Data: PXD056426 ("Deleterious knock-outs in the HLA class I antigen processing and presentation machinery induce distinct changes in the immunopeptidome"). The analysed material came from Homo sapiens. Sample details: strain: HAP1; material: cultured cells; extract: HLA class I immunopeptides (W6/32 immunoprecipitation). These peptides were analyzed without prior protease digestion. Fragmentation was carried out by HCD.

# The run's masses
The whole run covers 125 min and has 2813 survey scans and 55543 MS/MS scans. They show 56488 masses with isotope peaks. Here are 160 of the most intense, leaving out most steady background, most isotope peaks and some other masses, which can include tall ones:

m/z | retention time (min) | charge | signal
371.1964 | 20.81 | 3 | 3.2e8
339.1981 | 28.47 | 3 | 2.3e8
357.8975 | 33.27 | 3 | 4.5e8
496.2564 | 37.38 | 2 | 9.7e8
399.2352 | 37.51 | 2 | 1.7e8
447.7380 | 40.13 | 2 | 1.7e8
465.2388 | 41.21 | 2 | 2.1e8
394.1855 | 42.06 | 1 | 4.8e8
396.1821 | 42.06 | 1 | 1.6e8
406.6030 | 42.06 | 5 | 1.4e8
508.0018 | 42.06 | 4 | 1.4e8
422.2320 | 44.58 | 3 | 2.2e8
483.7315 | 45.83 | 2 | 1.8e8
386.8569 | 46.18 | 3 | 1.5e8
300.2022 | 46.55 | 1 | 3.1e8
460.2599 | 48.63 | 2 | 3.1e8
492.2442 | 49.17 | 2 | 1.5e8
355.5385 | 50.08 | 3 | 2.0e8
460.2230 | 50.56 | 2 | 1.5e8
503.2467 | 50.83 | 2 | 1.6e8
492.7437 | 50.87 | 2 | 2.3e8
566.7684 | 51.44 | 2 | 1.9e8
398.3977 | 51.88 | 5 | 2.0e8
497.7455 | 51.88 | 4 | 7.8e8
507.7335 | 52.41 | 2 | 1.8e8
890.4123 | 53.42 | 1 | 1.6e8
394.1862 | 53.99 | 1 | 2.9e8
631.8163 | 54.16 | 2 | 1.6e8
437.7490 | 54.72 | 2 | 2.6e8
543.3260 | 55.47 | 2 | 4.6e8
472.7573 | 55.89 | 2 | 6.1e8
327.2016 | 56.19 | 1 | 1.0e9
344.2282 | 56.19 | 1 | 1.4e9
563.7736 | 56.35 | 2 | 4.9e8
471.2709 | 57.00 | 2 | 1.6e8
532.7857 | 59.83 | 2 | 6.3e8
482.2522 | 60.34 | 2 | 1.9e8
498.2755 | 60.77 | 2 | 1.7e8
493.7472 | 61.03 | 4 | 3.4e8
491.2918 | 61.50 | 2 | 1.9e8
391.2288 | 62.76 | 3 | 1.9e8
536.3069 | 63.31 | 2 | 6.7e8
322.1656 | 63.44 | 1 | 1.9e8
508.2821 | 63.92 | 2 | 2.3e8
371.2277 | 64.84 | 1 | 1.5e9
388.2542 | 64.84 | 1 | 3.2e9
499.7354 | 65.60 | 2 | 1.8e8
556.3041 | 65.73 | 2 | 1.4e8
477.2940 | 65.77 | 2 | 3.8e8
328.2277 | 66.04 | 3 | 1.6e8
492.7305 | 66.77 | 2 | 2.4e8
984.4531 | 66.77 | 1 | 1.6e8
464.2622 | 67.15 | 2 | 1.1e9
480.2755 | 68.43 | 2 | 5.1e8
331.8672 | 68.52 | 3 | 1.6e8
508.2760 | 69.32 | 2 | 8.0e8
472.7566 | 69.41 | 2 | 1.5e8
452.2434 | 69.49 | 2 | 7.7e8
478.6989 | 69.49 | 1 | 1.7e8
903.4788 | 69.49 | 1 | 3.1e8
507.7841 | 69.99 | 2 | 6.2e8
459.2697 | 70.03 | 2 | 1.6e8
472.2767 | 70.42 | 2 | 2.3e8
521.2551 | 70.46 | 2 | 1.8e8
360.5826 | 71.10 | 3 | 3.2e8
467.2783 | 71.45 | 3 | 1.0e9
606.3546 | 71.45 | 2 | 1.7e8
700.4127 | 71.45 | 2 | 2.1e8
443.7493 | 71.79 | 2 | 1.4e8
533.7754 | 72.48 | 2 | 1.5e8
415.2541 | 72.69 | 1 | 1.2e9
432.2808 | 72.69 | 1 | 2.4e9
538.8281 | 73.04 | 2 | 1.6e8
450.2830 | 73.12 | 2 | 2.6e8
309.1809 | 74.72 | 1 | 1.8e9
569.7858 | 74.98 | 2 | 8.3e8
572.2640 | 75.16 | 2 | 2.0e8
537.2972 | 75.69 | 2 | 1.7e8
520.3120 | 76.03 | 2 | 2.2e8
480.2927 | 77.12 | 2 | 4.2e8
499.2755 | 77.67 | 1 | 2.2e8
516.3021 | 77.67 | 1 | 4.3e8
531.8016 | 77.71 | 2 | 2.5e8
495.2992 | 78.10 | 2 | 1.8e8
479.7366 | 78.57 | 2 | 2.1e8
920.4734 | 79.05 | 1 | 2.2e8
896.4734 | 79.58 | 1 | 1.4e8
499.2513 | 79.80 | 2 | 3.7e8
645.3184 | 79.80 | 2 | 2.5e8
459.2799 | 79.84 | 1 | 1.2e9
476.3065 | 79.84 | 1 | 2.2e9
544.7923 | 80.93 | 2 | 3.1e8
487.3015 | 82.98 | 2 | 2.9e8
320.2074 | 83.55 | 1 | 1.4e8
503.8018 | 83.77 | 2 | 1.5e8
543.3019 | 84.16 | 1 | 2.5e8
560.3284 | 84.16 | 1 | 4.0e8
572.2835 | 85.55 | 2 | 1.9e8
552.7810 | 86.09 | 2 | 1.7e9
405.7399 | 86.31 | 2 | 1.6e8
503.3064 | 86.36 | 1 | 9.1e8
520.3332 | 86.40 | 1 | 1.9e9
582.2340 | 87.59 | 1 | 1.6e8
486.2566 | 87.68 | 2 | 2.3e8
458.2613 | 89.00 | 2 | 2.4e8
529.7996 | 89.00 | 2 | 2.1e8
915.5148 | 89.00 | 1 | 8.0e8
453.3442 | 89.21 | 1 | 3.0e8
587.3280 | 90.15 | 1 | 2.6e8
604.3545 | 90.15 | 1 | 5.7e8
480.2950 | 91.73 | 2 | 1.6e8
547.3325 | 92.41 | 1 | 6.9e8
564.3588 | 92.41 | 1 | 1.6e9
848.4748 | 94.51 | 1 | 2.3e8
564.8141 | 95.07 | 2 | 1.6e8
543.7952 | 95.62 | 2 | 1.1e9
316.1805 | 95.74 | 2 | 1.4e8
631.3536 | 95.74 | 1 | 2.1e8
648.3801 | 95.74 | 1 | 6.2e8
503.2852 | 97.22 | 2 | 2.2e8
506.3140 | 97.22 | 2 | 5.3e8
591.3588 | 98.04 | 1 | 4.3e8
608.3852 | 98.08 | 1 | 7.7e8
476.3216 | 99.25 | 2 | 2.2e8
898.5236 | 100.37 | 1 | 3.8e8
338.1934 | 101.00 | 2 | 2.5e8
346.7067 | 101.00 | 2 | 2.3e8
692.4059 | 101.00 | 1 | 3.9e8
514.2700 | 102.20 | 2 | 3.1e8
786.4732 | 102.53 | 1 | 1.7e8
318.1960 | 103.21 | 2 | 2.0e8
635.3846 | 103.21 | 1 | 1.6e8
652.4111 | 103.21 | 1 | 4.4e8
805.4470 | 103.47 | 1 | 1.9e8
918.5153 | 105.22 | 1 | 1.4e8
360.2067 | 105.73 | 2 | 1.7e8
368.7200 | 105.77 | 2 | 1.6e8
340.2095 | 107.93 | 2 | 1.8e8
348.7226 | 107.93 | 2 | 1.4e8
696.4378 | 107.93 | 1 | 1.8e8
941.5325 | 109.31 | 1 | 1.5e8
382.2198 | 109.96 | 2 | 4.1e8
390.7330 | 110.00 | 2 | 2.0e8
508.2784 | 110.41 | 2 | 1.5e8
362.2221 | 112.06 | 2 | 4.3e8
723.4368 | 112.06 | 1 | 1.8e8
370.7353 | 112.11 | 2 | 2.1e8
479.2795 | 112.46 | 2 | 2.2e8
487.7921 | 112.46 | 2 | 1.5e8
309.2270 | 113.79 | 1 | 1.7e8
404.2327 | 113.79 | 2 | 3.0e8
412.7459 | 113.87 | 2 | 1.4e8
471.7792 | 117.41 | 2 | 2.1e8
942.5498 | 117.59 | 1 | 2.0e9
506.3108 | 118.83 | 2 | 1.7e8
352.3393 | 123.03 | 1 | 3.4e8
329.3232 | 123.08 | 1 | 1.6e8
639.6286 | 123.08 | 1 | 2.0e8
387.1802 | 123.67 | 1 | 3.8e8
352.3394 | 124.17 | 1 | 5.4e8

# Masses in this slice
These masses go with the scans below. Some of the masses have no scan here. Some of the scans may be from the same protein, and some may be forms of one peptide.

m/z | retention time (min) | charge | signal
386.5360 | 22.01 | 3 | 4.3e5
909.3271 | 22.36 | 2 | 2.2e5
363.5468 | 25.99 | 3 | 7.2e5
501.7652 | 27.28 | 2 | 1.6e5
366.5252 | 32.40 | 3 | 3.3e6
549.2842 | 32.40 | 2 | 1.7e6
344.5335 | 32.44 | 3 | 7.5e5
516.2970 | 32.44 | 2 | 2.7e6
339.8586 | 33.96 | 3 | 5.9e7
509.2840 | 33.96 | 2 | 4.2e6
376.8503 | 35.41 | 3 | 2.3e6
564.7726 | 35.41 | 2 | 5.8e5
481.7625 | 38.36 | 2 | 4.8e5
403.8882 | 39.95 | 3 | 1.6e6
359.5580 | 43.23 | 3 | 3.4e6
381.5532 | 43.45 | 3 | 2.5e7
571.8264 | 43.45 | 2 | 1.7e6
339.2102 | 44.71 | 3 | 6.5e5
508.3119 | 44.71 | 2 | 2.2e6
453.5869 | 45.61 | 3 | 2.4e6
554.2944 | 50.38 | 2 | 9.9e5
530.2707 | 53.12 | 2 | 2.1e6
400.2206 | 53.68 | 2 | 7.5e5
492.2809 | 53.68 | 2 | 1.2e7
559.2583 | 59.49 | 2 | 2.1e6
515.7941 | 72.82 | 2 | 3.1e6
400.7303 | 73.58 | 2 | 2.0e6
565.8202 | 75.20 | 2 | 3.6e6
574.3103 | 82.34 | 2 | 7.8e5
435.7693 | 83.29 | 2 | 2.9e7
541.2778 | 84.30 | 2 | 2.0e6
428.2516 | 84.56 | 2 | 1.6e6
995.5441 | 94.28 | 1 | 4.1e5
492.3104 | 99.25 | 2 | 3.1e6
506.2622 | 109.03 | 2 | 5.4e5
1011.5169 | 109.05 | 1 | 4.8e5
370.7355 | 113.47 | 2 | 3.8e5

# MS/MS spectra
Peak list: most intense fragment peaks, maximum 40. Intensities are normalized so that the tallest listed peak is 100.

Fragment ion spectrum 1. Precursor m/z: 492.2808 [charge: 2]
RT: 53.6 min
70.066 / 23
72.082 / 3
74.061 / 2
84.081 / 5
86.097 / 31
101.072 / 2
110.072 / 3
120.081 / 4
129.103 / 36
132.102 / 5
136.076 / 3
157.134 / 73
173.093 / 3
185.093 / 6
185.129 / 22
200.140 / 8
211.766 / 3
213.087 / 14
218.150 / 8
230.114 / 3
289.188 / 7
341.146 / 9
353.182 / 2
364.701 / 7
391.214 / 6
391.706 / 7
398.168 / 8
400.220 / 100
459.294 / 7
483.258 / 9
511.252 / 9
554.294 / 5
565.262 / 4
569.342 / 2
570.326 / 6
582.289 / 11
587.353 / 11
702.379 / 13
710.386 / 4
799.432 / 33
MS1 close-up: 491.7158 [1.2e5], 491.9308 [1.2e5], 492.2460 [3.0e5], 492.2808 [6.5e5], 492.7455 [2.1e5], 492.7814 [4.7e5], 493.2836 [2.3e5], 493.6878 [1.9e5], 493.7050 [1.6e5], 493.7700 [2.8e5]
Peaks accounted for: 218.150 y2 +KA | 289.188 y3 +A | 459.294 y5 +GI | 587.353 y6 +Q | 702.379 y7 +D | 799.432 y8 +P | 400.220 y8 2+ | 185.129 b2 +AL | 582.289 b6 | 200.140 y2-H2O | 570.326 y6-NH3 | 391.214 y8-H2O 2+ | 391.706 y8-NH3 2+ | 565.262 b6-NH3 | 157.134 a2 | 554.294 a6 | 185.093 PD-CO internal | 213.087 PD internal | 341.146 PDQ internal | 398.168 PDQG internal | 511.252 PDQGI internal | 70.066 imm P | 84.081 imm K-NH3 | 86.097 imm L/I | 101.072 imm Q
Leading candidate: ALPDQGIAKA (confidence 99%)
Source protein: Immunoglobulin-binding protein 1 (IGBP1, P78318)

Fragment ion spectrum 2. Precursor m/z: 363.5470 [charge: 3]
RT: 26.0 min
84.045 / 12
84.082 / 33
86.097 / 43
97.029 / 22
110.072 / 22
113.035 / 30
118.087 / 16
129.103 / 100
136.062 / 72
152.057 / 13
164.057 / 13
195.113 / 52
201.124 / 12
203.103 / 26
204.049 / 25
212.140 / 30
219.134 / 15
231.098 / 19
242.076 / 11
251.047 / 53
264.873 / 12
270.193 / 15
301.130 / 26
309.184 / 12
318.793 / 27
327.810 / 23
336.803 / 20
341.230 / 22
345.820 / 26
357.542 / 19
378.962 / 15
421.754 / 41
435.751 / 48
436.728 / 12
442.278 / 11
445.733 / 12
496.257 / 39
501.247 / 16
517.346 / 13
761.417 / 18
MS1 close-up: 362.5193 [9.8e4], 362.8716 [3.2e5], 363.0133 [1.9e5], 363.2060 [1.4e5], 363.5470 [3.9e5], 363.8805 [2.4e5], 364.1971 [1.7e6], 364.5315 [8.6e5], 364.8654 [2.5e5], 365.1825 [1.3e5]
Peaks accounted for: 118.087 y1 +V | 219.134 y2 +T | 270.193 b2 +RL | 341.230 b3 +A | 442.278 b4 +T | 435.751 b7 2+ +KYH | 201.124 y2-H2O | 501.247 y4-H2O | 357.542 precursor-H2O 3+ | 84.082 imm K-NH3 | 86.097 imm L/I | 110.072 imm H
Leading candidate: RLATKYHTV (confidence 99%)
Source protein: Complex I assembly factor TMEM126B, mitochondrial (TMEM126B, Q8IUX1)

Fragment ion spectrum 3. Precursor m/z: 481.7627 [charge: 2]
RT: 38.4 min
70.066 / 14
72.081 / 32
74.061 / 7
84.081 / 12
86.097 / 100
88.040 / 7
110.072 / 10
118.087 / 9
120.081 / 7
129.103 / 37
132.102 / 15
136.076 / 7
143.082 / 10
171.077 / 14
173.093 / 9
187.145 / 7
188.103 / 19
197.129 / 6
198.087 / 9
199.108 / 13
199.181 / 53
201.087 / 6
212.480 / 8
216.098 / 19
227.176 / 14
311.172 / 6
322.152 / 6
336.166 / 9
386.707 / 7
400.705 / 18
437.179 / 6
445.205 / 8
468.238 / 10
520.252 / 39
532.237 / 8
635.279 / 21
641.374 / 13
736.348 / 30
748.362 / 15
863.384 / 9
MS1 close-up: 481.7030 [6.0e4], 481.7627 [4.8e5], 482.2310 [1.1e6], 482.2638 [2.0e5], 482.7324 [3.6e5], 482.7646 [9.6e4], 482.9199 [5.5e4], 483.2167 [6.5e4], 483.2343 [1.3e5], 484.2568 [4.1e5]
Peaks accounted for: no ion series assigned
Leading candidate: no reliable match

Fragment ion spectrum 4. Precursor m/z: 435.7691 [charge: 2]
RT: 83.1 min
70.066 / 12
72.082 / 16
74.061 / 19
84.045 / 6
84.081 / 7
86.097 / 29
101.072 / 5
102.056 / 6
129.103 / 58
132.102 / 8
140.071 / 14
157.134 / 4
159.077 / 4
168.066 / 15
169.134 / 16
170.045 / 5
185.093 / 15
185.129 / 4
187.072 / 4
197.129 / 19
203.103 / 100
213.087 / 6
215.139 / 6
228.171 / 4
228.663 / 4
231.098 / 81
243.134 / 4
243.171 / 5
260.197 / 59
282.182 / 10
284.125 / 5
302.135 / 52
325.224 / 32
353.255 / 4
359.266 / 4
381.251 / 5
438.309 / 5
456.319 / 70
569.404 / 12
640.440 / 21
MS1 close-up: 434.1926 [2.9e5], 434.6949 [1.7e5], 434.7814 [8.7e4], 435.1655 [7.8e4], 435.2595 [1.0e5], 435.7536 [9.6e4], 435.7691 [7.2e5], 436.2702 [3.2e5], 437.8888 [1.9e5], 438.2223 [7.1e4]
Peaks accounted for: 132.102 y1 +L | 260.197 y2 +K | 359.266 y3 +V | 456.319 y4 +P | 228.663 y4 2+ | 569.404 y5 +L | 640.440 y6 +A | 231.098 b2 +TE | 302.135 b3 +A | 243.171 y2-NH3 | 438.309 y4-H2O | 213.087 b2-H2O | 284.125 b3-H2O | 74.061 a1 | 203.103 a2 | 157.134 AL-CO internal | 169.134 PV-CO internal | 185.129 AL internal | 197.129 PV internal | 228.171 VK internal | 282.182 ALP internal | 325.224 PVK internal | 381.251 ALPV internal | 70.066 imm P | 72.082 imm V | 84.045 imm E-H2O | 84.081 imm K-NH3 | 86.097 imm L/I | 102.056 imm E
Leading candidate: TEALPVKL (confidence 99%)
Source protein: Ribonucleoside-diphosphate reductase subunit M2 (RRM2, P31350)

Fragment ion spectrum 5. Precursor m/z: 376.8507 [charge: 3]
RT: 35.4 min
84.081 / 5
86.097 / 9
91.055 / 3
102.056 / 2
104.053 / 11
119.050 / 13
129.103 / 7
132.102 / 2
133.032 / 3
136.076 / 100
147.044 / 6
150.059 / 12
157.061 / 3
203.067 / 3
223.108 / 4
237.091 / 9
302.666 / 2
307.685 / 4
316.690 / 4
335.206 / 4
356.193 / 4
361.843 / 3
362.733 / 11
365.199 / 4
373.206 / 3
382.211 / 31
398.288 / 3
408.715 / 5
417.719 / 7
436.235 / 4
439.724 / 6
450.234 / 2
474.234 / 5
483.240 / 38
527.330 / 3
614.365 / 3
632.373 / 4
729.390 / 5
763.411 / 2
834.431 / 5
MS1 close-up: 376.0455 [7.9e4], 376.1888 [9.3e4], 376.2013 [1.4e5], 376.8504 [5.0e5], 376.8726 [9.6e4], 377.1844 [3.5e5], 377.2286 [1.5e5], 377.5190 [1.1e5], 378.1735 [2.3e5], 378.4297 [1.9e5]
Peaks accounted for: 150.059 y1 +M | 237.091 y2 +S | 439.724 y7 2+ | 483.240 y8 2+ +S | 763.411 b6 | 382.211 b6 2+ | 474.234 y8-H2O 2+ | 373.206 b6-H2O 2+ | 223.108 a2 | 203.067 SD internal | 398.288 LRK internal | 527.330 LRKE internal | 84.081 imm K-NH3 | 86.097 imm L/I | 102.056 imm E | 104.053 imm M | 136.076 imm Y
Leading candidate: YSDLRKESM (confidence 99%)
Source protein: DNA replication licensing factor MCM2 (MCM2, P49736)

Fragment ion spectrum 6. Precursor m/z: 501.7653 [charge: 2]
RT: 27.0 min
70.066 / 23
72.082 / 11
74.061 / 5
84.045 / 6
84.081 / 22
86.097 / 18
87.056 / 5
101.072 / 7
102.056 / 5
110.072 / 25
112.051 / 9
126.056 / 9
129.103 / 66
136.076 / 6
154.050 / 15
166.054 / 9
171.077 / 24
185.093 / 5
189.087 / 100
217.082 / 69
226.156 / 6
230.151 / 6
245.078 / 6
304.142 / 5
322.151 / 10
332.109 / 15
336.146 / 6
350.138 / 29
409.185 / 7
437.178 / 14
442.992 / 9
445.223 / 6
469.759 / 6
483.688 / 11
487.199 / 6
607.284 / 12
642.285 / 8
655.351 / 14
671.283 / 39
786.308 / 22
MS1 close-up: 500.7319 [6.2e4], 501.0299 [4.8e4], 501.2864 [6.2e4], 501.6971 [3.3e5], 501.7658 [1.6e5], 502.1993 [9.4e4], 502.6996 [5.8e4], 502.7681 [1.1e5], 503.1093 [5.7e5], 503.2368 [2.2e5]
Peaks accounted for: 217.082 b2 +SE | 642.285 b6 | 189.087 a2 | 70.066 imm P | 74.061 imm T | 84.045 imm E-H2O | 84.081 imm K-NH3 | 86.097 imm L/I | 102.056 imm E
Leading candidate: SEGPRDTKL (confidence 70%)
Source protein: Microtubule cross-linking factor 2 (MTCL2, O94964), if the peptide is right
Further peaks fit a co-eluting peptide: SEDPSHPSM(+15.99) [z=2] - 166.054 y1 | 332.109 b3 | 350.138 y3 | 487.199 y4 | 671.283 y6 | 786.308 y7

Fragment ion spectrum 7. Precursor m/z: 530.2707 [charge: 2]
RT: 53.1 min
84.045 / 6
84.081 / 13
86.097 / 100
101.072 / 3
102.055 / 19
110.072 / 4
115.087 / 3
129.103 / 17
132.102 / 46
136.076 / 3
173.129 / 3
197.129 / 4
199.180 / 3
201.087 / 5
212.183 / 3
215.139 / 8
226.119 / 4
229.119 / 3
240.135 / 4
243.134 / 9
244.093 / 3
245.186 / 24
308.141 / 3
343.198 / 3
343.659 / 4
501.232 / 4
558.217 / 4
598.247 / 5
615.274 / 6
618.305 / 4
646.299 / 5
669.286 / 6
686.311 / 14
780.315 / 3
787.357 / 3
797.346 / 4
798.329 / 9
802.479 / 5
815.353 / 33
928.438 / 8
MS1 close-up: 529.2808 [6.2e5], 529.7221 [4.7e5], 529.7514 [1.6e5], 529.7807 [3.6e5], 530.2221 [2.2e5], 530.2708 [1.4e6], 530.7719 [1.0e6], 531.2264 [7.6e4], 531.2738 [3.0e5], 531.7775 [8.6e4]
Peaks accounted for: 132.102 y1 +L | 245.186 y2 +L | 501.232 b4 | 615.274 b5 +N | 308.141 b5 2+ | 686.311 b6 +A | 343.659 b6 2+ | 815.353 b7 +E | 928.438 b8 +L | 240.135 b2-H2O | 598.247 b5-NH3 | 669.286 b6-NH3 | 797.346 b7-H2O | 798.329 b7-NH3 | 787.357 a7 | 201.087 AE internal | 215.139 EL-CO internal | 243.134 EL internal | 244.093 EN internal | 84.045 imm E-H2O | 84.081 imm K-NH3 | 86.097 imm L/I | 102.055 imm E
Leading candidate: KENENAELL (confidence 99%)
Source protein: Coiled-coil domain-containing protein 92 (CCDC92, Q53HC0)

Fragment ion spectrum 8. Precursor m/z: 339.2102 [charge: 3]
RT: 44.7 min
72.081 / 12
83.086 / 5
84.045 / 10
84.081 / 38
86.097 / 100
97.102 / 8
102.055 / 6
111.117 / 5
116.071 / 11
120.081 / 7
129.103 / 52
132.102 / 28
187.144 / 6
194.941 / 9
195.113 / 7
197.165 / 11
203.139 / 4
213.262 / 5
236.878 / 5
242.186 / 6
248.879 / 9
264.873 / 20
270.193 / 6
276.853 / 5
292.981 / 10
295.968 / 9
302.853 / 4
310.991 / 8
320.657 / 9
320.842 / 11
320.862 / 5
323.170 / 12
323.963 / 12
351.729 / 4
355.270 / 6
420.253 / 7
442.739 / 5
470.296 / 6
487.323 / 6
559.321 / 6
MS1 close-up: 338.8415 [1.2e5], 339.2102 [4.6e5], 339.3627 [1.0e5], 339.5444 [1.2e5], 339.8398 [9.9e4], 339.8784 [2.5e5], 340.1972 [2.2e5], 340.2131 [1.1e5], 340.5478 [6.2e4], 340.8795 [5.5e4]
Peaks accounted for: 132.102 y1 +L | 203.139 y2 +A | 242.186 b2 +KI | 355.270 b3 +L | 470.296 b4 +D | 84.045 imm Q-NH3 | 84.081 imm K-NH3 | 86.097 imm L/I
Leading candidate: KILDKSQAL (confidence 99%)
Source protein: Zinc finger protein 639 (ZNF639, Q9UID6)

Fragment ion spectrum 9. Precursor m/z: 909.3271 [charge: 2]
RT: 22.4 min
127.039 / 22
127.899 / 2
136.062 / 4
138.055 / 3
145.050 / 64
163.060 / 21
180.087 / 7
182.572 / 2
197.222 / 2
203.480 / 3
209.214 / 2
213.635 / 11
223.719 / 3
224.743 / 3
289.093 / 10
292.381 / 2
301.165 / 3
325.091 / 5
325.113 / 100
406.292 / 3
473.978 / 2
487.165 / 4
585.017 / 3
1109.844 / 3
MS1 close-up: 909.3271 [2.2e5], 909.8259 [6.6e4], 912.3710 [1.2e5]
Peaks accounted for: no ion series assigned
Leading candidate: unknown

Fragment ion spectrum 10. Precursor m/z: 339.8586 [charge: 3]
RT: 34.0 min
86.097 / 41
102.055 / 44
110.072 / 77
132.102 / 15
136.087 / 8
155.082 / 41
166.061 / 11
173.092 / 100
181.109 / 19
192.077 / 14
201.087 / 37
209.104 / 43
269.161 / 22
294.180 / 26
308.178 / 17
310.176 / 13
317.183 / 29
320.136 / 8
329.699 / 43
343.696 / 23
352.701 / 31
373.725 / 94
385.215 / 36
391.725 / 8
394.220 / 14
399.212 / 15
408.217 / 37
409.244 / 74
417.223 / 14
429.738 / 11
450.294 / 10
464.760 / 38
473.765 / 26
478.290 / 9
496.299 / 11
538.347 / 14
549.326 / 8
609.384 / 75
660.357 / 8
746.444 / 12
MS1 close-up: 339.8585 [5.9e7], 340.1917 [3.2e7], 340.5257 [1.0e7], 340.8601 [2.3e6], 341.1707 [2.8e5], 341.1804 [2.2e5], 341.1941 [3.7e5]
Peaks accounted for: 132.102 y1 +L | 269.161 y2 +H | 538.347 y4 +RI | 609.384 y5 +A | 746.444 y6 +H | 373.725 y6 2+ | 409.244 y7 2+ +A | 473.765 y8 2+ +E | 201.087 b2 +AE | 464.760 y8-H2O 2+ | 173.092 a2 | 181.109 AH-CO internal | 209.104 AH internal | 478.290 HARI internal | 86.097 imm L/I | 102.055 imm E | 110.072 imm H
Leading candidate: AEAHARIHL (confidence 99%)
Source protein: DNA replication licensing factor MCM2 (MCM2, P49736)

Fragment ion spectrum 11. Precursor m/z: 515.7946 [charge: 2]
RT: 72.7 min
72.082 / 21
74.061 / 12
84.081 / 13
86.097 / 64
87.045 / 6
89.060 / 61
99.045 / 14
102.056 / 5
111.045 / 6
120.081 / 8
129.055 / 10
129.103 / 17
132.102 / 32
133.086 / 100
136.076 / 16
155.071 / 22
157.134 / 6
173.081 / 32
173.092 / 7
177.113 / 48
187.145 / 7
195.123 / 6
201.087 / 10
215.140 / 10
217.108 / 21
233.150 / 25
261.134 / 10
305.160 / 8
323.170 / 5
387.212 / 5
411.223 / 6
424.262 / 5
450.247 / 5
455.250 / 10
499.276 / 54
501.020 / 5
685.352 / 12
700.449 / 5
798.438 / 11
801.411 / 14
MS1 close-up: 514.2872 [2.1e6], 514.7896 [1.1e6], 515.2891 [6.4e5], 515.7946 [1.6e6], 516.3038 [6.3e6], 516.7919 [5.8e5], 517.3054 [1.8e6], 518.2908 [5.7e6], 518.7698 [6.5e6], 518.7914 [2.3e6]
Peaks accounted for: 132.102 y1 +L | 233.150 y2 +T | 685.352 b6 | 798.438 b7 +I | 450.247 b8 2+ +T | 215.140 y2-H2O | 74.061 imm T | 84.081 imm K-NH3 | 86.097 imm L/I | 102.056 imm E
Leading candidate: KLAENEITL (confidence 75%)
Source protein: Peptide chain release factor 1-like, mitochondrial (MTRF1L, Q9UGC7), if the peptide is right

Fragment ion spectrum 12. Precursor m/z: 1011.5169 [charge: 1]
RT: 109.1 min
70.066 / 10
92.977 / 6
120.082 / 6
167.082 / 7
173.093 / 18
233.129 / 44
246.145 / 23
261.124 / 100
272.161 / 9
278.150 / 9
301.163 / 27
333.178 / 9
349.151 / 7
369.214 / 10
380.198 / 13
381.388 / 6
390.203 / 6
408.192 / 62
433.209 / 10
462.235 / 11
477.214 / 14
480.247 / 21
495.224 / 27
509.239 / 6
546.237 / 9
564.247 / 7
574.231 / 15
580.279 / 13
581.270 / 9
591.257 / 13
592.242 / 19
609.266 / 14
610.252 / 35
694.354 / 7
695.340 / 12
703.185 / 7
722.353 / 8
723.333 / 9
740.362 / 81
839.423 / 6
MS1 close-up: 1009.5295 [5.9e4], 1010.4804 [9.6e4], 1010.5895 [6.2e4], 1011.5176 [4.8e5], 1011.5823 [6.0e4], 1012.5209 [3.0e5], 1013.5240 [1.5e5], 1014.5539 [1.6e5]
Peaks accounted for: 246.145 y2 +NL | 333.178 y3 +S | 480.247 y4 +F | 740.362 y6 +PY | 173.093 b2 +TA | 272.161 b3 +V | 369.214 b4 +P | 462.235 y4-H2O | 722.353 y6-H2O | 723.333 y6-NH3 | 349.151 FSN internal | 408.192 PYF internal | 495.224 PYFS internal | 609.266 PYFSN internal | 70.066 imm P | 120.082 imm F
Leading candidate: TAVPYFSNL (confidence 99%)
Source protein: Protein CLEC16A (CLEC16A, Q2KHT3)

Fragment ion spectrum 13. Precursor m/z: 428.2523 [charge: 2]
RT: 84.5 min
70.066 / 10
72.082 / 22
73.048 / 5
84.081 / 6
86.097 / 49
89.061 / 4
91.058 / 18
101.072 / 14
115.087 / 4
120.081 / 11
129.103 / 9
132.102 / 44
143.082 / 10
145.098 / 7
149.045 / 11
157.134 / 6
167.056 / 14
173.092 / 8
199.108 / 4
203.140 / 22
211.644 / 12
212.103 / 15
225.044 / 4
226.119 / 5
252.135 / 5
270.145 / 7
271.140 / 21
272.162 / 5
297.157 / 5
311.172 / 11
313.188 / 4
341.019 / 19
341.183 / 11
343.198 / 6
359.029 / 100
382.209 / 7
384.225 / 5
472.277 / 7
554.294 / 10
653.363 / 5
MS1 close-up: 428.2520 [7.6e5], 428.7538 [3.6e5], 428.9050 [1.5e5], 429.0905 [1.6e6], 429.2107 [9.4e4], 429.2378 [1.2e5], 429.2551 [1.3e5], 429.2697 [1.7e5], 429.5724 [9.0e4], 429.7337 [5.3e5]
Peaks accounted for: 132.102 y1 +L | 203.140 y2 +A | 173.092 b2 +TA | 272.162 b3 +V | 343.198 b4 +A | 554.294 b6 +PN | 653.363 b7 +V | 145.098 a2 | 311.172 PNV internal | 382.209 VAPN internal | 70.066 imm P | 72.082 imm V | 86.097 imm L/I
Leading candidate: TAVAPNVAL (confidence 95%)
Source protein: Ski oncogene (SKI, P12755)

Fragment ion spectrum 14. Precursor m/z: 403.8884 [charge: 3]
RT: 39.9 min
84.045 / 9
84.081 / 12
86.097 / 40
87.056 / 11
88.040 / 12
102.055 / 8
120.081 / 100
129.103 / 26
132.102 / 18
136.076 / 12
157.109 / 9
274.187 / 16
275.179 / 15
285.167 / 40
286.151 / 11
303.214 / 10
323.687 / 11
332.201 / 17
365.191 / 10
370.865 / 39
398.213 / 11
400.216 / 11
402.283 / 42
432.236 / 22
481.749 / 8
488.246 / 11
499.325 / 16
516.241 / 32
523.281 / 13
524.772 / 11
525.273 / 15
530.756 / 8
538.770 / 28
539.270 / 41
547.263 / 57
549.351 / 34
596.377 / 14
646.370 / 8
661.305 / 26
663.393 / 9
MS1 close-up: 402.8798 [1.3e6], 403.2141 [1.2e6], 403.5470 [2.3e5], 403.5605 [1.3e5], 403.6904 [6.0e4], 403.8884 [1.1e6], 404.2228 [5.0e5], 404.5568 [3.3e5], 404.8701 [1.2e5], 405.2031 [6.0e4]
Peaks accounted for: 274.187 y2 +RV | 402.283 y3 +K | 549.351 y4 +F | 275.179 y4 2+ | 663.393 y5 +N | 332.201 y5 2+ | 285.167 b2 +RQ | 432.236 b3 +F | 547.263 b4 +D | 661.305 b5 +N | 646.370 y5-NH3 | 323.687 y5-NH3 2+ | 398.213 precursor-NH3 3+ | 84.045 imm Q-NH3 | 84.081 imm K-NH3 | 87.056 imm N | 88.040 imm D | 120.081 imm F
Leading candidate: RQFDNFKRV (confidence 99%)
Source protein: Acidic fibroblast growth factor intracellular-binding protein (FIBP, O43427)

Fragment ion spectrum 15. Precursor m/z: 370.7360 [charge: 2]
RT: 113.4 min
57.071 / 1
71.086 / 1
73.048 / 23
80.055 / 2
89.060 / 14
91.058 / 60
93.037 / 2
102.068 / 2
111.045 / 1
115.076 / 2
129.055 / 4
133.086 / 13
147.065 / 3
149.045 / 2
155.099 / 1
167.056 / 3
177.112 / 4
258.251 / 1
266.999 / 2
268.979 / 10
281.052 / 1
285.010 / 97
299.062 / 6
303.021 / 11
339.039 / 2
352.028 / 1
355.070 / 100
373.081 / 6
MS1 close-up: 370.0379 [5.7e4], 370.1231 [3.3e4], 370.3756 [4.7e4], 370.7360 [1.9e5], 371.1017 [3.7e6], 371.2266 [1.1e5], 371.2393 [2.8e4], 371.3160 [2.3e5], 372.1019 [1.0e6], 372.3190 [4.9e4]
Peaks accounted for: no ion series assigned
Leading candidate: no confident match

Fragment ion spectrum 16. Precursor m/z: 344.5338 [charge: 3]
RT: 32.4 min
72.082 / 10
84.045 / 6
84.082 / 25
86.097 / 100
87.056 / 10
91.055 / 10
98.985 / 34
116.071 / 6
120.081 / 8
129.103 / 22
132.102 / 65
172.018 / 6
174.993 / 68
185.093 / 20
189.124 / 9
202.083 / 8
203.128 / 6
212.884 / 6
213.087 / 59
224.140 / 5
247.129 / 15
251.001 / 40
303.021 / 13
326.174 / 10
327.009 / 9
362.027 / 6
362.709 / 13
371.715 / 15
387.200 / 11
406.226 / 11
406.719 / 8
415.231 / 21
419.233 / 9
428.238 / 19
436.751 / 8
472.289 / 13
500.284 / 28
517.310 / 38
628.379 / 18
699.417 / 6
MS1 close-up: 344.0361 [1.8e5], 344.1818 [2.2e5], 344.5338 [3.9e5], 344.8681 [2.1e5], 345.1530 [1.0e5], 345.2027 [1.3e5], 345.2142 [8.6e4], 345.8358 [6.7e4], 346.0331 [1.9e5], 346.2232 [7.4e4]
Peaks accounted for: 132.102 y1 +L | 387.200 b3 +RET | 500.284 b4 +L | 628.379 b5 +K | 371.715 b6 2+ +N | 415.231 b7 2+ +S | 362.709 b6-H2O 2+ | 406.226 b7-H2O 2+ | 406.719 b7-NH3 2+ | 472.289 a4 | 84.045 imm E-H2O | 84.082 imm K-NH3 | 86.097 imm L/I | 87.056 imm N
Leading candidate: RETLKNSAL (confidence 99%)
Source protein: Glutamine--tRNA ligase (QARS1, P47897)

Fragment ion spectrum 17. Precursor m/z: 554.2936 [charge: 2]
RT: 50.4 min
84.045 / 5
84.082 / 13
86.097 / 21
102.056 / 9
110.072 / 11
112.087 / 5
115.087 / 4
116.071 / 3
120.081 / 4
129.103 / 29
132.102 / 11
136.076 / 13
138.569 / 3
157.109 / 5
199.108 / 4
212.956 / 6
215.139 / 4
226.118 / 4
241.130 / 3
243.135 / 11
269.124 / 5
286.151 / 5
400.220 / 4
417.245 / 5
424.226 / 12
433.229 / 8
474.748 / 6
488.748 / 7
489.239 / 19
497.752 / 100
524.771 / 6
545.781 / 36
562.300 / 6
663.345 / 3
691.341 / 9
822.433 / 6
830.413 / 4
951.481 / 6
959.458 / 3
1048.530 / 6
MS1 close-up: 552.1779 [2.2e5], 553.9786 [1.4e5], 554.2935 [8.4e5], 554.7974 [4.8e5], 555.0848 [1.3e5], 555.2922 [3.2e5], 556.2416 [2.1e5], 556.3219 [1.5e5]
Peaks accounted for: 132.102 y1 +L | 417.245 y3 +RE | 822.433 y6 +YLE | 951.481 y7 +E | 286.151 b2 +RE | 562.300 b4 +YL | 691.341 b5 +E | 424.226 b6 2+ +R | 488.748 b7 2+ +E | 243.135 y2-H2O | 400.220 y3-NH3 | 269.124 b2-NH3 | 830.413 b6-NH3 | 959.458 b7-NH3 | 663.345 a5 | 545.781 precursor-NH3 2+ | 84.045 imm E-H2O | 86.097 imm L/I | 102.056 imm E | 112.087 imm R-NH3 | 136.076 imm Y
Leading candidate: REYLEREL (confidence 99%)
Source protein: 5'-3' exoribonuclease 2 (XRN2, Q9H0D6)

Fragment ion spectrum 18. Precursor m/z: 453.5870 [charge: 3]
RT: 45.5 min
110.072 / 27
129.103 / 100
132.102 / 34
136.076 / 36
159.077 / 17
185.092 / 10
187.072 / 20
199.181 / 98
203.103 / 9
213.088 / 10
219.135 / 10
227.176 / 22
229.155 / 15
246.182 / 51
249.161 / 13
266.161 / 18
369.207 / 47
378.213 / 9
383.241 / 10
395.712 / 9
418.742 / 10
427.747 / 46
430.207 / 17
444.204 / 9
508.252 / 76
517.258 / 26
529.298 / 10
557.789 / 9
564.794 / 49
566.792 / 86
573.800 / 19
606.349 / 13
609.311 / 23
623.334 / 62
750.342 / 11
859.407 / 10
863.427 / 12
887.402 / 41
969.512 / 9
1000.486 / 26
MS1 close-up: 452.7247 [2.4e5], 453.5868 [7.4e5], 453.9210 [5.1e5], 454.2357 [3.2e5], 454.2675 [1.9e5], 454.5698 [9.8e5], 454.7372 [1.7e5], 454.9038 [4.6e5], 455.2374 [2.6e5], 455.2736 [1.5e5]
Peaks accounted for: no ion series assigned
Leading candidate: no peptide assigned

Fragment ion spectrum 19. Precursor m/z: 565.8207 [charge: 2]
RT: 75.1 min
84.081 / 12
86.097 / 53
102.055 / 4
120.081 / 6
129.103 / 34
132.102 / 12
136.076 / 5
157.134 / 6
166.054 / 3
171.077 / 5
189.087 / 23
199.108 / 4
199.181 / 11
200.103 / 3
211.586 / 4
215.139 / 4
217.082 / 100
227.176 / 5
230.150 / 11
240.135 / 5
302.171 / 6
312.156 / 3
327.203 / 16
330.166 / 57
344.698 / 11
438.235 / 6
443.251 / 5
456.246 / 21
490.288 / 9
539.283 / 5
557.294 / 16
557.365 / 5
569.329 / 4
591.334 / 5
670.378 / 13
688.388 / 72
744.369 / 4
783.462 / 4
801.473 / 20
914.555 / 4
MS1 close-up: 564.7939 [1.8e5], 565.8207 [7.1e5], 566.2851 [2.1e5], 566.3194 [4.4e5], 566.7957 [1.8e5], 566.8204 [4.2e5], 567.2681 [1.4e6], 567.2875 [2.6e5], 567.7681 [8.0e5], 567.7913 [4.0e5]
Peaks accounted for: 132.102 y1 +L | 490.288 y4 +KET | 591.334 y5 +T | 688.388 y6 +P | 344.698 y6 2+ | 801.473 y7 +L | 914.555 y8 +I | 217.082 b2 +SE | 330.166 b3 +I | 443.251 b4 +L | 215.139 y2-H2O | 670.378 y6-H2O | 783.462 y7-H2O | 312.156 b3-H2O | 189.087 a2 | 302.171 a3 | 199.108 PT internal | 199.181 IL-CO internal | 227.176 IL internal | 230.150 TK internal | 327.203 PTK internal | 456.246 PTKE internal | 557.294 PTKET internal | 84.081 imm K-NH3 | 86.097 imm L/I | 102.055 imm E
Leading candidate: SEILPTKETL (confidence 99%)
Source protein: Transcriptional regulator Kaiso (ZBTB33, Q86T24)

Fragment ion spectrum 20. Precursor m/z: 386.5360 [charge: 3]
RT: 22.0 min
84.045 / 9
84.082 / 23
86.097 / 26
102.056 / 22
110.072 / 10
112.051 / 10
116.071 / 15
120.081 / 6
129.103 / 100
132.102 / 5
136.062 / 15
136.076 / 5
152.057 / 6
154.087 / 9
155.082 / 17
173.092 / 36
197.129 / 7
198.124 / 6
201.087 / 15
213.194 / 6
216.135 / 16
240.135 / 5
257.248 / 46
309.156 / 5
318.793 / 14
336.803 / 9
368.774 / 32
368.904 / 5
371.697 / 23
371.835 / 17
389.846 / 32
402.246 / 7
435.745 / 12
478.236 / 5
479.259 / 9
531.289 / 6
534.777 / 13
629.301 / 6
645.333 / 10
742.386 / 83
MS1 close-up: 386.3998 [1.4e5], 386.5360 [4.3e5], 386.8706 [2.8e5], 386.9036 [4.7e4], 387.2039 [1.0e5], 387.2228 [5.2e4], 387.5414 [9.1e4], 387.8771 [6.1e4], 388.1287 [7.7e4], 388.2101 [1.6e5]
Peaks accounted for: 132.102 y1 +L | 402.246 y3 +NR | 531.289 y4 +E | 645.333 y5 +N | 742.386 y6 +P | 371.697 y6 2+ | 435.745 y7 2+ +K | 479.259 y8 2+ +S | 201.087 b2 +AE | 534.777 y9-H2O 2+ | 173.092 a2 | 84.045 imm E-H2O | 84.082 imm K-NH3 | 86.097 imm L/I | 102.056 imm E
Leading candidate: AESKPNENRL (confidence 99%)
Source protein: Nipped-B-like protein (NIPBL, Q6KC79)

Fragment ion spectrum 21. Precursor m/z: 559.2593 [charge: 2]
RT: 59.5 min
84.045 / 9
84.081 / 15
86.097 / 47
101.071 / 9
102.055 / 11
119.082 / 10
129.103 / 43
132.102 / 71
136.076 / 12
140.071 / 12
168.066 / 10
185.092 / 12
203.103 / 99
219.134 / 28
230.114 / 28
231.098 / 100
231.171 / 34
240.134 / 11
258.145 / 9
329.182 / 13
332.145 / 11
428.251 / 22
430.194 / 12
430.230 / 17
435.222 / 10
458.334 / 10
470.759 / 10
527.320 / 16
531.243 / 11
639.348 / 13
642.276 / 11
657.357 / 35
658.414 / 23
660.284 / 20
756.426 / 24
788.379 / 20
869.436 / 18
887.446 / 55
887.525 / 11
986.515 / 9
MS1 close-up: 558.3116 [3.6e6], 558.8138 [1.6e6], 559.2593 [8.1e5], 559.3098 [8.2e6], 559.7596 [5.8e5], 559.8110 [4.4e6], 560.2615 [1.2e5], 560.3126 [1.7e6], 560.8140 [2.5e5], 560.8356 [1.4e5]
Peaks accounted for: 132.102 y1 +L | 219.134 y2 +S | 258.145 b2 +KE | 240.134 b2-H2O | 84.045 imm E-H2O | 84.081 imm K-NH3 | 86.097 imm L/I | 102.055 imm E | 136.076 imm Y
Leading candidate: KEYADYESL (confidence 90%)
Source protein: Peptide chain release factor 1-like, mitochondrial (MTRF1L, Q9UGC7)

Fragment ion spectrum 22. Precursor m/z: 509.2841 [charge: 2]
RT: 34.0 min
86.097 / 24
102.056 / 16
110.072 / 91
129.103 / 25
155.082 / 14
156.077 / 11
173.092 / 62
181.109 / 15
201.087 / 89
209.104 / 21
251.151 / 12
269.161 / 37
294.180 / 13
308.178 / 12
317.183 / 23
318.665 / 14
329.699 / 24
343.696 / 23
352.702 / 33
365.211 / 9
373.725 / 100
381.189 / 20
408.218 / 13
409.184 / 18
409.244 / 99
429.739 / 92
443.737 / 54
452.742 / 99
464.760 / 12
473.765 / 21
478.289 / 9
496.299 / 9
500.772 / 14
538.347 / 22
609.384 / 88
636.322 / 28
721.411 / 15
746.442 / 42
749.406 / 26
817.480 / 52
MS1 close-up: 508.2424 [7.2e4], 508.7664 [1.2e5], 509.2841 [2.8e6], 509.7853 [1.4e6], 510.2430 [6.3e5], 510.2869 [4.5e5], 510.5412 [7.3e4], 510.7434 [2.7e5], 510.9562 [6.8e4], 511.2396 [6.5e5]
The same neutral mass as scan 10, in a different charge state and at about the same time. Shared peaks include that scan's b2, y2, y4, y5, y6, y6 2+, y7 2+ and y8 2+.
Peaks accounted for: 269.161 y2 +HL | 538.347 y4 +RI | 609.384 y5 +A | 746.442 y6 +H | 373.725 y6 2+ | 817.480 y7 +A | 409.244 y7 2+ | 473.765 y8 2+ +E | 201.087 b2 +AE | 409.184 b4 +AH | 636.322 b6 +AR | 318.665 b6 2+ | 749.406 b7 +I | 443.737 b8 2+ +H | 251.151 y2-H2O | 365.211 y6-NH3 2+ | 464.760 y8-H2O 2+ | 173.092 a2 | 381.189 a4 | 721.411 a7 | 500.772 precursor-NH3 2+ | 181.109 AH-CO internal | 209.104 AH internal | 478.289 HARI internal | 86.097 imm L/I | 102.056 imm E | 110.072 imm H
Leading candidate: AEAHARIHL (confidence 99%)
Source protein: DNA replication licensing factor MCM2 (MCM2, P49736)

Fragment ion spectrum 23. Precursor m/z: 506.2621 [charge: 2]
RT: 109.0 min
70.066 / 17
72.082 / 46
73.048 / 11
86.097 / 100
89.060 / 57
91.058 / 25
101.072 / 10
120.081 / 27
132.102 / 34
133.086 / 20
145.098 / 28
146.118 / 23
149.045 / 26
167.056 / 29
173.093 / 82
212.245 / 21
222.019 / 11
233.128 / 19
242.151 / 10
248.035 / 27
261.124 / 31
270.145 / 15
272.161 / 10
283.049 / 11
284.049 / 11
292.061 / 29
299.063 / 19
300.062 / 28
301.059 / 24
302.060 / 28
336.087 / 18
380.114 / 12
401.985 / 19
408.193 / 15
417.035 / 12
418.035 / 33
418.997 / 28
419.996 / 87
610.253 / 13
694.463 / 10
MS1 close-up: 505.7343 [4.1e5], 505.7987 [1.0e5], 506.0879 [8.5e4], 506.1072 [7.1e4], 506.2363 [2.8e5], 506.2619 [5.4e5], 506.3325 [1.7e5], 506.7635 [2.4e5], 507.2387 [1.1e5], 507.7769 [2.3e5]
Peaks accounted for: 132.102 y1 +L | 173.093 b2 +TA | 272.161 b3 +V | 145.098 a2 | 408.193 PYF internal | 70.066 imm P | 72.082 imm V | 86.097 imm L/I | 120.081 imm F
Leading candidate: TAVPYFSNL (confidence 80%)
Source protein: Protein CLEC16A (CLEC16A, Q2KHT3), if the peptide is right

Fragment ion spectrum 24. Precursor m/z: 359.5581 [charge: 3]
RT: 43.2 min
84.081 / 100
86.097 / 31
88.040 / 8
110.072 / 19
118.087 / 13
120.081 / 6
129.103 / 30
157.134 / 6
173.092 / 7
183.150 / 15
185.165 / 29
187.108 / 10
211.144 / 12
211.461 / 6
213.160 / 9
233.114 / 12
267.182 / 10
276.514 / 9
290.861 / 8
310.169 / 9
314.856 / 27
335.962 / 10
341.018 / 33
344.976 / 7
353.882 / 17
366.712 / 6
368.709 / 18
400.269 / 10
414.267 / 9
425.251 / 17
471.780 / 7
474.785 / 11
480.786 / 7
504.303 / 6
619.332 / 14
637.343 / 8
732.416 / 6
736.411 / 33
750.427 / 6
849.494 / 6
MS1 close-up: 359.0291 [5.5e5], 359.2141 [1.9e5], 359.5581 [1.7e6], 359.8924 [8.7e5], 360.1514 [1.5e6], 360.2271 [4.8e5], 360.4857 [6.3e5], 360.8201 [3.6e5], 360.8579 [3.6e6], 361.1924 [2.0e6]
Peaks accounted for: 118.087 y1 +V | 233.114 y2 +D | 736.411 y6 | 368.709 y6 2+ | 849.494 y7 +L | 425.251 y7 2+ | 474.785 y8 2+ +V | 211.144 b2-NH3 | 414.267 b7-NH3 2+ | 471.780 b8-NH3 2+ | 353.882 precursor-NH3 3+ | 504.303 PRIH internal | 619.332 PRIHD internal | 84.081 imm K-NH3 | 86.097 imm L/I | 88.040 imm D | 110.072 imm H
Leading candidate: KVLPRIHDV (confidence 99%)
Source protein: Leucine-rich PPR motif-containing protein, mitochondrial (LRPPRC, P42704)

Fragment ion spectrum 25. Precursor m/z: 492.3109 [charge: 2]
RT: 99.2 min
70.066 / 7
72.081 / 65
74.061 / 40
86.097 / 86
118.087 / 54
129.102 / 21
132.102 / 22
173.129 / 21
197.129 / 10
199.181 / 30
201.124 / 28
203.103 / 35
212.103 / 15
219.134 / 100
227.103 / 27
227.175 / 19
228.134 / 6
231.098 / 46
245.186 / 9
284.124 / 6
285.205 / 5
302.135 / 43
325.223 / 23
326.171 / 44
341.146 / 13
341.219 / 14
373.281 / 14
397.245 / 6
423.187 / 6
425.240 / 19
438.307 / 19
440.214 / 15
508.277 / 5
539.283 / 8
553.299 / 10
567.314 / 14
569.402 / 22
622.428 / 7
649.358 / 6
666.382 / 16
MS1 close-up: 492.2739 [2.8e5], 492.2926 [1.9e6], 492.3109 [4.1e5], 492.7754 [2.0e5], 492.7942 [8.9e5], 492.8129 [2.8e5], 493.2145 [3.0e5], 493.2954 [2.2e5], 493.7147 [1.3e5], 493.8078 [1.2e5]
Against scan 4, the neutral mass is about 113.08 Da heavier. Recurring here: scan 4's b2, b3 and y1. Shifted by that mass, divided by the ion's charge: that scan's y2 to 373.281 (y3 here), y4 to 569.402 (y5 here), y4 2+ to 285.205 (y5 2+ here).
Peaks accounted for: 132.102 y1 +I | 245.186 y2 +L | 373.281 y3 +K | 569.402 y5 +PV | 285.205 y5 2+ | 231.098 b2 +TE | 302.135 b3 +A | 227.175 y2-H2O | 284.124 b3-H2O | 74.061 a1 | 203.103 a2 | 197.129 PV internal | 325.223 PVK internal | 438.307 LPVK internal | 70.066 imm P | 72.081 imm V | 86.097 imm L/I
Leading candidate: TEALPVKLI (confidence 99%)
Source protein: Ribonucleoside-diphosphate reductase subunit M2 (RRM2, P31350)

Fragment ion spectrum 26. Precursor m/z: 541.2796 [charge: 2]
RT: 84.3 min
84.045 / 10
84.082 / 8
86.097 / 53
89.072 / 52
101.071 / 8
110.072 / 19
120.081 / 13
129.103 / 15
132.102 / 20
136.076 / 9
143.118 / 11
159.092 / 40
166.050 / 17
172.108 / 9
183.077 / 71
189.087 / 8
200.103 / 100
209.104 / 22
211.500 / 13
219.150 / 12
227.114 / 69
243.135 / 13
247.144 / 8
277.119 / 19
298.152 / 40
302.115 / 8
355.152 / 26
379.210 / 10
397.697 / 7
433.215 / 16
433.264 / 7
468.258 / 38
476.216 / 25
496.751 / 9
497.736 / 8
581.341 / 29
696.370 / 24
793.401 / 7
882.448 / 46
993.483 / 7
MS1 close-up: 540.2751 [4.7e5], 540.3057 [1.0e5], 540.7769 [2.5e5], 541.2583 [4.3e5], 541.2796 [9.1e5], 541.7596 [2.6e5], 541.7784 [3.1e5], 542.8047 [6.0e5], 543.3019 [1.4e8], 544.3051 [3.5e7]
Peaks accounted for: 227.114 y2 +HA | 298.152 y3 +A | 468.258 y5 +GI | 581.341 y6 +I | 696.370 y7 +D | 882.448 y8 +W | 200.103 b2 +AQ | 496.751 b9 2+ | 209.104 y2-H2O | 993.483 y9-NH3 | 183.077 b2-NH3 | 172.108 a2 | 302.115 WD internal | 379.210 GIAH internal | 84.045 imm Q-NH3 | 86.097 imm L/I | 101.071 imm Q | 110.072 imm H | 159.092 imm W
Leading candidate: AQWDIGIAHA (confidence 90%)
Source protein: Histone-lysine N-methyltransferase NSD3 (NSD3, Q9BZ95)

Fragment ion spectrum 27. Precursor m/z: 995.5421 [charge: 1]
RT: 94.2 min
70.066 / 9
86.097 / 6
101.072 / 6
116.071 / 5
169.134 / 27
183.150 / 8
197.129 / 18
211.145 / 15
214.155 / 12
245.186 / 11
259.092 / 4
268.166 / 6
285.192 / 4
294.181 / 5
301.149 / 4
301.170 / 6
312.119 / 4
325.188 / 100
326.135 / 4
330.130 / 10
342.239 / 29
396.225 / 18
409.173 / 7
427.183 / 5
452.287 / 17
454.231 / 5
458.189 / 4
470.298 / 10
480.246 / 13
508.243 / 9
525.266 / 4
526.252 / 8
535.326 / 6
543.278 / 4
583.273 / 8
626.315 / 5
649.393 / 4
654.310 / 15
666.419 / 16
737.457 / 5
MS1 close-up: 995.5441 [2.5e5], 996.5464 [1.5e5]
Peaks accounted for: 245.186 y2 +IL | 342.239 y3 +P | 470.298 y4 +Q | 666.419 y6 +PV | 737.457 y7 +A | 259.092 b2 +EE | 330.130 b3 +A | 427.183 b4 +P | 526.252 b5 +V | 654.310 b6 +Q | 452.287 y4-H2O | 649.393 y6-NH3 | 409.173 b4-H2O | 508.243 b5-H2O | 626.315 a6 | 268.166 APV internal | 325.188 PVQ internal | 396.225 APVQ internal | 535.326 PVQPI internal | 70.066 imm P | 86.097 imm L/I | 101.072 imm Q
Leading candidate: EEAPVQPIL (confidence 99%)
Source protein: Histone-lysine N-methyltransferase NSD3 (NSD3, Q9BZ95)

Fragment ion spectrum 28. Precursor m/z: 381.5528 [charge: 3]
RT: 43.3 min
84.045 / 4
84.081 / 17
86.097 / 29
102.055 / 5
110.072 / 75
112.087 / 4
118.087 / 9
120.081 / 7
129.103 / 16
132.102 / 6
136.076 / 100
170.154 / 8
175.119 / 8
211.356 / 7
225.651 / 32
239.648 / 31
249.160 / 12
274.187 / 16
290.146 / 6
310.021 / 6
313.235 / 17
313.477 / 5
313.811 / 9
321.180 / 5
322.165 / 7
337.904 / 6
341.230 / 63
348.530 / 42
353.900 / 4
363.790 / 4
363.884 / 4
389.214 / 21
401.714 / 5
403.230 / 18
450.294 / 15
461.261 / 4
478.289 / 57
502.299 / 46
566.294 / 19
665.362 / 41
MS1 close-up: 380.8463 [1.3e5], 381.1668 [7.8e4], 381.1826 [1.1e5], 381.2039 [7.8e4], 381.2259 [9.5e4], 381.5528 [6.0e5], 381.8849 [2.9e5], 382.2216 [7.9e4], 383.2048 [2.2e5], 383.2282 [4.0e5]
Peaks accounted for: 118.087 y1 +V | 274.187 y2 +R | 389.214 y3 +D | 502.299 y4 +I | 665.362 y5 +Y | 401.714 y6 2+ +H | 341.230 b3 +RLA | 478.289 b4 +H | 239.648 b4 2+ | 321.180 b5 2+ +Y | 461.261 b4-NH3 | 313.235 a3 | 450.294 a4 | 86.097 imm L/I | 110.072 imm H | 112.087 imm R-NH3 | 136.076 imm Y
Leading candidate: RLAHYIDRV (confidence 99%)
Source protein: Lamin-B2 (LMNB2, Q03252)

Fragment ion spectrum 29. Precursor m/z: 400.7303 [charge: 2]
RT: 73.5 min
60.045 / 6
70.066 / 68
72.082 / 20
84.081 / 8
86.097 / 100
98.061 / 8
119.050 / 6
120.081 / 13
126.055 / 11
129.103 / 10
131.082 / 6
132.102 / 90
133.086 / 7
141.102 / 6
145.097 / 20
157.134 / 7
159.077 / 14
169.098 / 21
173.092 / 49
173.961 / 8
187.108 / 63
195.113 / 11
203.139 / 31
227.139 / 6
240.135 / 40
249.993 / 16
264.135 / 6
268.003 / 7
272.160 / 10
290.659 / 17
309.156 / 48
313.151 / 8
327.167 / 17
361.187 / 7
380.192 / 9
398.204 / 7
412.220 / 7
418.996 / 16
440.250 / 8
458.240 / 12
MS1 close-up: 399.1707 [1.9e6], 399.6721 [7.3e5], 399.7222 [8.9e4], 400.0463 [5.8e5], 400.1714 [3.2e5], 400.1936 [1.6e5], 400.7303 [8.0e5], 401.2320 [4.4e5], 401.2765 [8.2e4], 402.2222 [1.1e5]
Peaks accounted for: 132.102 y1 +L | 203.139 y2 +A | 173.092 b2 +TA | 272.160 b3 +V | 440.250 b5 +PA | 145.097 a2 | 131.082 AS-CO internal | 141.102 PA-CO internal | 159.077 AS internal | 169.098 PA internal | 240.135 PAA internal | 327.167 PAAS internal | 398.204 PAASA internal | 60.045 imm S | 70.066 imm P | 72.082 imm V | 86.097 imm L/I
Leading candidate: TAVPAASAL (confidence 60%) / PAALSASAL (confidence 25%) / ASPLAASAI (confidence 10%)
Source protein: Armadillo-like helical domain-containing protein 4 (ARMH4, Q86TY3), if the peptide is right

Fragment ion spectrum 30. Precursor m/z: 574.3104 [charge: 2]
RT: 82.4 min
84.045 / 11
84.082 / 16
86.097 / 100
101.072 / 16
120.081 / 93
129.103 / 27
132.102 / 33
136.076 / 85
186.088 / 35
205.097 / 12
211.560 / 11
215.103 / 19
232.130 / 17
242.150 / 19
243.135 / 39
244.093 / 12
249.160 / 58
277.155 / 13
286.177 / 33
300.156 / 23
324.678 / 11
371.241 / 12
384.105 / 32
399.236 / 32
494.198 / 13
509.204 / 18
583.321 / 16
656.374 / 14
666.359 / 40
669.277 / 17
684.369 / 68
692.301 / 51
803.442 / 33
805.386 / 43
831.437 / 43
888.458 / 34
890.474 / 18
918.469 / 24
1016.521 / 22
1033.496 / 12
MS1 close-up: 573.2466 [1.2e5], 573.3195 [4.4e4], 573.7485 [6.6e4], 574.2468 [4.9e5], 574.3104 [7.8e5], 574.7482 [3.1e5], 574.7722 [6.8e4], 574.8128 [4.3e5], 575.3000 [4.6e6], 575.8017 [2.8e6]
Peaks accounted for: 132.102 y1 +L | 399.236 b3 +REL | 583.321 b5 +PS | 684.369 b6 +T | 831.437 b7 +F | 888.458 b8 +G | 1016.521 b9 +Q | 242.150 y2-H2O | 243.135 y2-NH3 | 300.156 y3-NH3 | 666.359 b6-H2O | 371.241 a3 | 656.374 a6 | 803.442 a7 | 186.088 GQ internal | 205.097 FG internal | 84.045 imm E-H2O | 86.097 imm L/I | 101.072 imm Q | 120.081 imm F
Leading candidate: RELPSTFGQL (confidence 99%)
Source protein: Leucine-rich repeat-containing protein 57 (LRRC57, Q8N9N7)

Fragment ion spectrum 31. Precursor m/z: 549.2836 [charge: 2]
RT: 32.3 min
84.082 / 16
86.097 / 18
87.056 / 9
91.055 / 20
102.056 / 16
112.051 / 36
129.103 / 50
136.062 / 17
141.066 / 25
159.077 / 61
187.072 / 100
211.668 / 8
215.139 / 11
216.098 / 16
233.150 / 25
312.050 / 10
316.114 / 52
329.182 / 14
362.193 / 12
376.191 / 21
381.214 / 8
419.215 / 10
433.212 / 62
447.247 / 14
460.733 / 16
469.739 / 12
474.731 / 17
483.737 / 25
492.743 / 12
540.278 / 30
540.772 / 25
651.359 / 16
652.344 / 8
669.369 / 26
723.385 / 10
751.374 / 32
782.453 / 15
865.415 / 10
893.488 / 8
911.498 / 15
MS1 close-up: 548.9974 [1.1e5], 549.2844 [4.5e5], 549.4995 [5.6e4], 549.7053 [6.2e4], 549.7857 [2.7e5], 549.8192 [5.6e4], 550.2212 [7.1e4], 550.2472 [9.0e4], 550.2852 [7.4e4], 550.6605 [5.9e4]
Peaks accounted for: 233.150 y2 +TL | 669.369 y6 | 782.453 y7 +L | 911.498 y8 +E | 187.072 b2 +GE | 316.114 b3 +E | 751.374 b7 | 376.191 b7 2+ | 865.415 b8 +N | 433.212 b8 2+ | 483.737 b9 2+ +T | 215.139 y2-H2O | 329.182 y3-H2O | 651.359 y6-H2O | 652.344 y6-NH3 | 893.488 y8-H2O | 447.247 y8-H2O 2+ | 474.731 b9-H2O 2+ | 159.077 a2 | 723.385 a7 | 540.278 precursor-H2O 2+ | 540.772 precursor-NH3 2+ | 216.098 NT internal | 84.082 imm K-NH3 | 86.097 imm L/I | 87.056 imm N | 102.056 imm E
Leading candidate: GEELKGHNTL (confidence 99%)
Source protein: Glutamine--tRNA ligase (QARS1, P47897)

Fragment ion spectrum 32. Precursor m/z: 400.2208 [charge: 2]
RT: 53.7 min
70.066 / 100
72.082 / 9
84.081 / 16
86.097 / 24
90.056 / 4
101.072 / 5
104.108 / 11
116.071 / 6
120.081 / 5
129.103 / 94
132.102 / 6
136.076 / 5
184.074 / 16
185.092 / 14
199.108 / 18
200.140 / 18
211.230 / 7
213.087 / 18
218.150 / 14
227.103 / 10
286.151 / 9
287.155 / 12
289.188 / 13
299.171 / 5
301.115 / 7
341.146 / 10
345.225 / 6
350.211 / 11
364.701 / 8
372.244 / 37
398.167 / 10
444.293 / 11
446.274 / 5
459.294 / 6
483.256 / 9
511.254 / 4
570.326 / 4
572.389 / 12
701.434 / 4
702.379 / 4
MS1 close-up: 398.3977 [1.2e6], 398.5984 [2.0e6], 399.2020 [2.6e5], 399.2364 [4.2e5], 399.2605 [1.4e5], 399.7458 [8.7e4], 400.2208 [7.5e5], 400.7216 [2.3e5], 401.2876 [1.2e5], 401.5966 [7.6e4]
Relative to scan 1, the neutral mass is about 184.12 Da lighter. Recurring here: that scan's y2, y3, y5 and y7. Shifted by that mass: that scan's b6 to 398.167 (b4 here).
Peaks accounted for: 90.056 y1 +A | 218.150 y2 +K | 289.188 y3 +A | 459.294 y5 +GI | 702.379 y7 +DQ | 213.087 b2 +PD | 341.146 b3 +Q | 398.167 b4 +G | 511.254 b5 +I | 200.140 y2-H2O | 570.326 y6-NH3 | 185.092 a2 | 483.256 a5 | 299.171 QGI internal | 301.115 DQG internal | 70.066 imm P | 84.081 imm K-NH3 | 86.097 imm L/I | 101.072 imm Q
Leading candidate: PDQGIAKA (confidence 99%)
Source protein: Immunoglobulin-binding protein 1 (IGBP1, P78318) (or a close relative)

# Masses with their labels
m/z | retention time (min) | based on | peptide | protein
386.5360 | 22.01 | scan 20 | AESKPNENRL | NIPBL
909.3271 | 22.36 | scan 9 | unknown | -
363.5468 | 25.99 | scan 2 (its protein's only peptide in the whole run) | RLATKYHTV | TMEM126B (rests on one peptide)
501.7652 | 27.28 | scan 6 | SEGPRDTKL (uncertain) | MTCL2, if the peptide is right
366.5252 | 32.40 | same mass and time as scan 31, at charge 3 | GEELKGHNTL | QARS1
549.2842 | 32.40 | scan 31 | GEELKGHNTL | QARS1
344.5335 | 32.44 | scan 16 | RETLKNSAL | QARS1
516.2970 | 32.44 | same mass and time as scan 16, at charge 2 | RETLKNSAL | QARS1
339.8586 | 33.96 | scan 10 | AEAHARIHL | MCM2
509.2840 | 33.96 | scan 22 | AEAHARIHL | MCM2
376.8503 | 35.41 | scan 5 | YSDLRKESM | MCM2
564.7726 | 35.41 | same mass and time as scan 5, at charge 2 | YSDLRKESM | MCM2
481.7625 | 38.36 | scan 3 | unknown | -
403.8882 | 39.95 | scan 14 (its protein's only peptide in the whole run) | RQFDNFKRV | FIBP (rests on one peptide)
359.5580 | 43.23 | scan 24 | KVLPRIHDV | LRPPRC
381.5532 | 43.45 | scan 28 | RLAHYIDRV | LMNB2
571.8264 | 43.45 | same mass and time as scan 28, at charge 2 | RLAHYIDRV | LMNB2
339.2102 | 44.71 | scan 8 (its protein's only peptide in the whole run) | KILDKSQAL | ZNF639 (rests on one peptide)
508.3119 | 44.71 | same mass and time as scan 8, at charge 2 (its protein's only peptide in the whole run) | KILDKSQAL | ZNF639 (rests on one peptide)
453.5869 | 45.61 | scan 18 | unknown | -
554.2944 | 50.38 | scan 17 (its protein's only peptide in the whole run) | REYLEREL | XRN2 (rests on one peptide)
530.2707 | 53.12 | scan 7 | KENENAELL | CCDC92
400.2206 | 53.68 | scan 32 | PDQGIAKA | IGBP1 (or a close relative)
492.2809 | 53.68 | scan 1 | ALPDQGIAKA | IGBP1
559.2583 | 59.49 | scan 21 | KEYADYESL | MTRF1L
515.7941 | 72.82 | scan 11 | KLAENEITL (uncertain) | MTRF1L, if the peptide is right
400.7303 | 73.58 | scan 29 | TAVPAASAL (uncertain) | ARMH4, if the peptide is right
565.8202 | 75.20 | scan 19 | SEILPTKETL | ZBTB33
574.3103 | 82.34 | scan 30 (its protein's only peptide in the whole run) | RELPSTFGQL | LRRC57 (rests on one peptide)
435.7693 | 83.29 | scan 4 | TEALPVKL | RRM2
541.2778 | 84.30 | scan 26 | AQWDIGIAHA | NSD3
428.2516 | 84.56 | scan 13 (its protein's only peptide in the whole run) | TAVAPNVAL | SKI (rests on one peptide)
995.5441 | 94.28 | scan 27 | EEAPVQPIL | NSD3
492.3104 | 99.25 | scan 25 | TEALPVKLI | RRM2
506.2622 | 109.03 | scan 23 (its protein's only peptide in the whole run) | TAVPYFSNL (uncertain) | CLEC16A, if the peptide is right (rests on one peptide)
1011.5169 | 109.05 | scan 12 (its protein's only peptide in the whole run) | TAVPYFSNL | CLEC16A (rests on one peptide)
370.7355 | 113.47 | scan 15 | unknown | -

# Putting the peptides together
- Scans 1 and 32: 2 peptides of Immunoglobulin-binding protein 1 (IGBP1, P78318). These scans cover residues 279-288 of its 339 residues. 1 of the peptides could also come from a close relative.
- Scans 4 and 25: 2 peptides of Ribonucleoside-diphosphate reductase subunit M2 (RRM2, P31350). These scans cover residues 305-313 of its 389 residues.
- Scans 5, 10 and 22: 2 peptides of DNA replication licensing factor MCM2 (MCM2, P49736). These scans cover residues 747-755 and 774-782 of its 904 residues.
- Scans 16 and 31: 2 peptides of Glutamine--tRNA ligase (QARS1, P47897). These scans cover residues 21-29 and 362-371 of its 775 residues.
- Scans 26 and 27: 2 peptides of Histone-lysine N-methyltransferase NSD3 (NSD3, Q9BZ95). These scans cover residues 246-254 and 366-375 of its 1437 residues.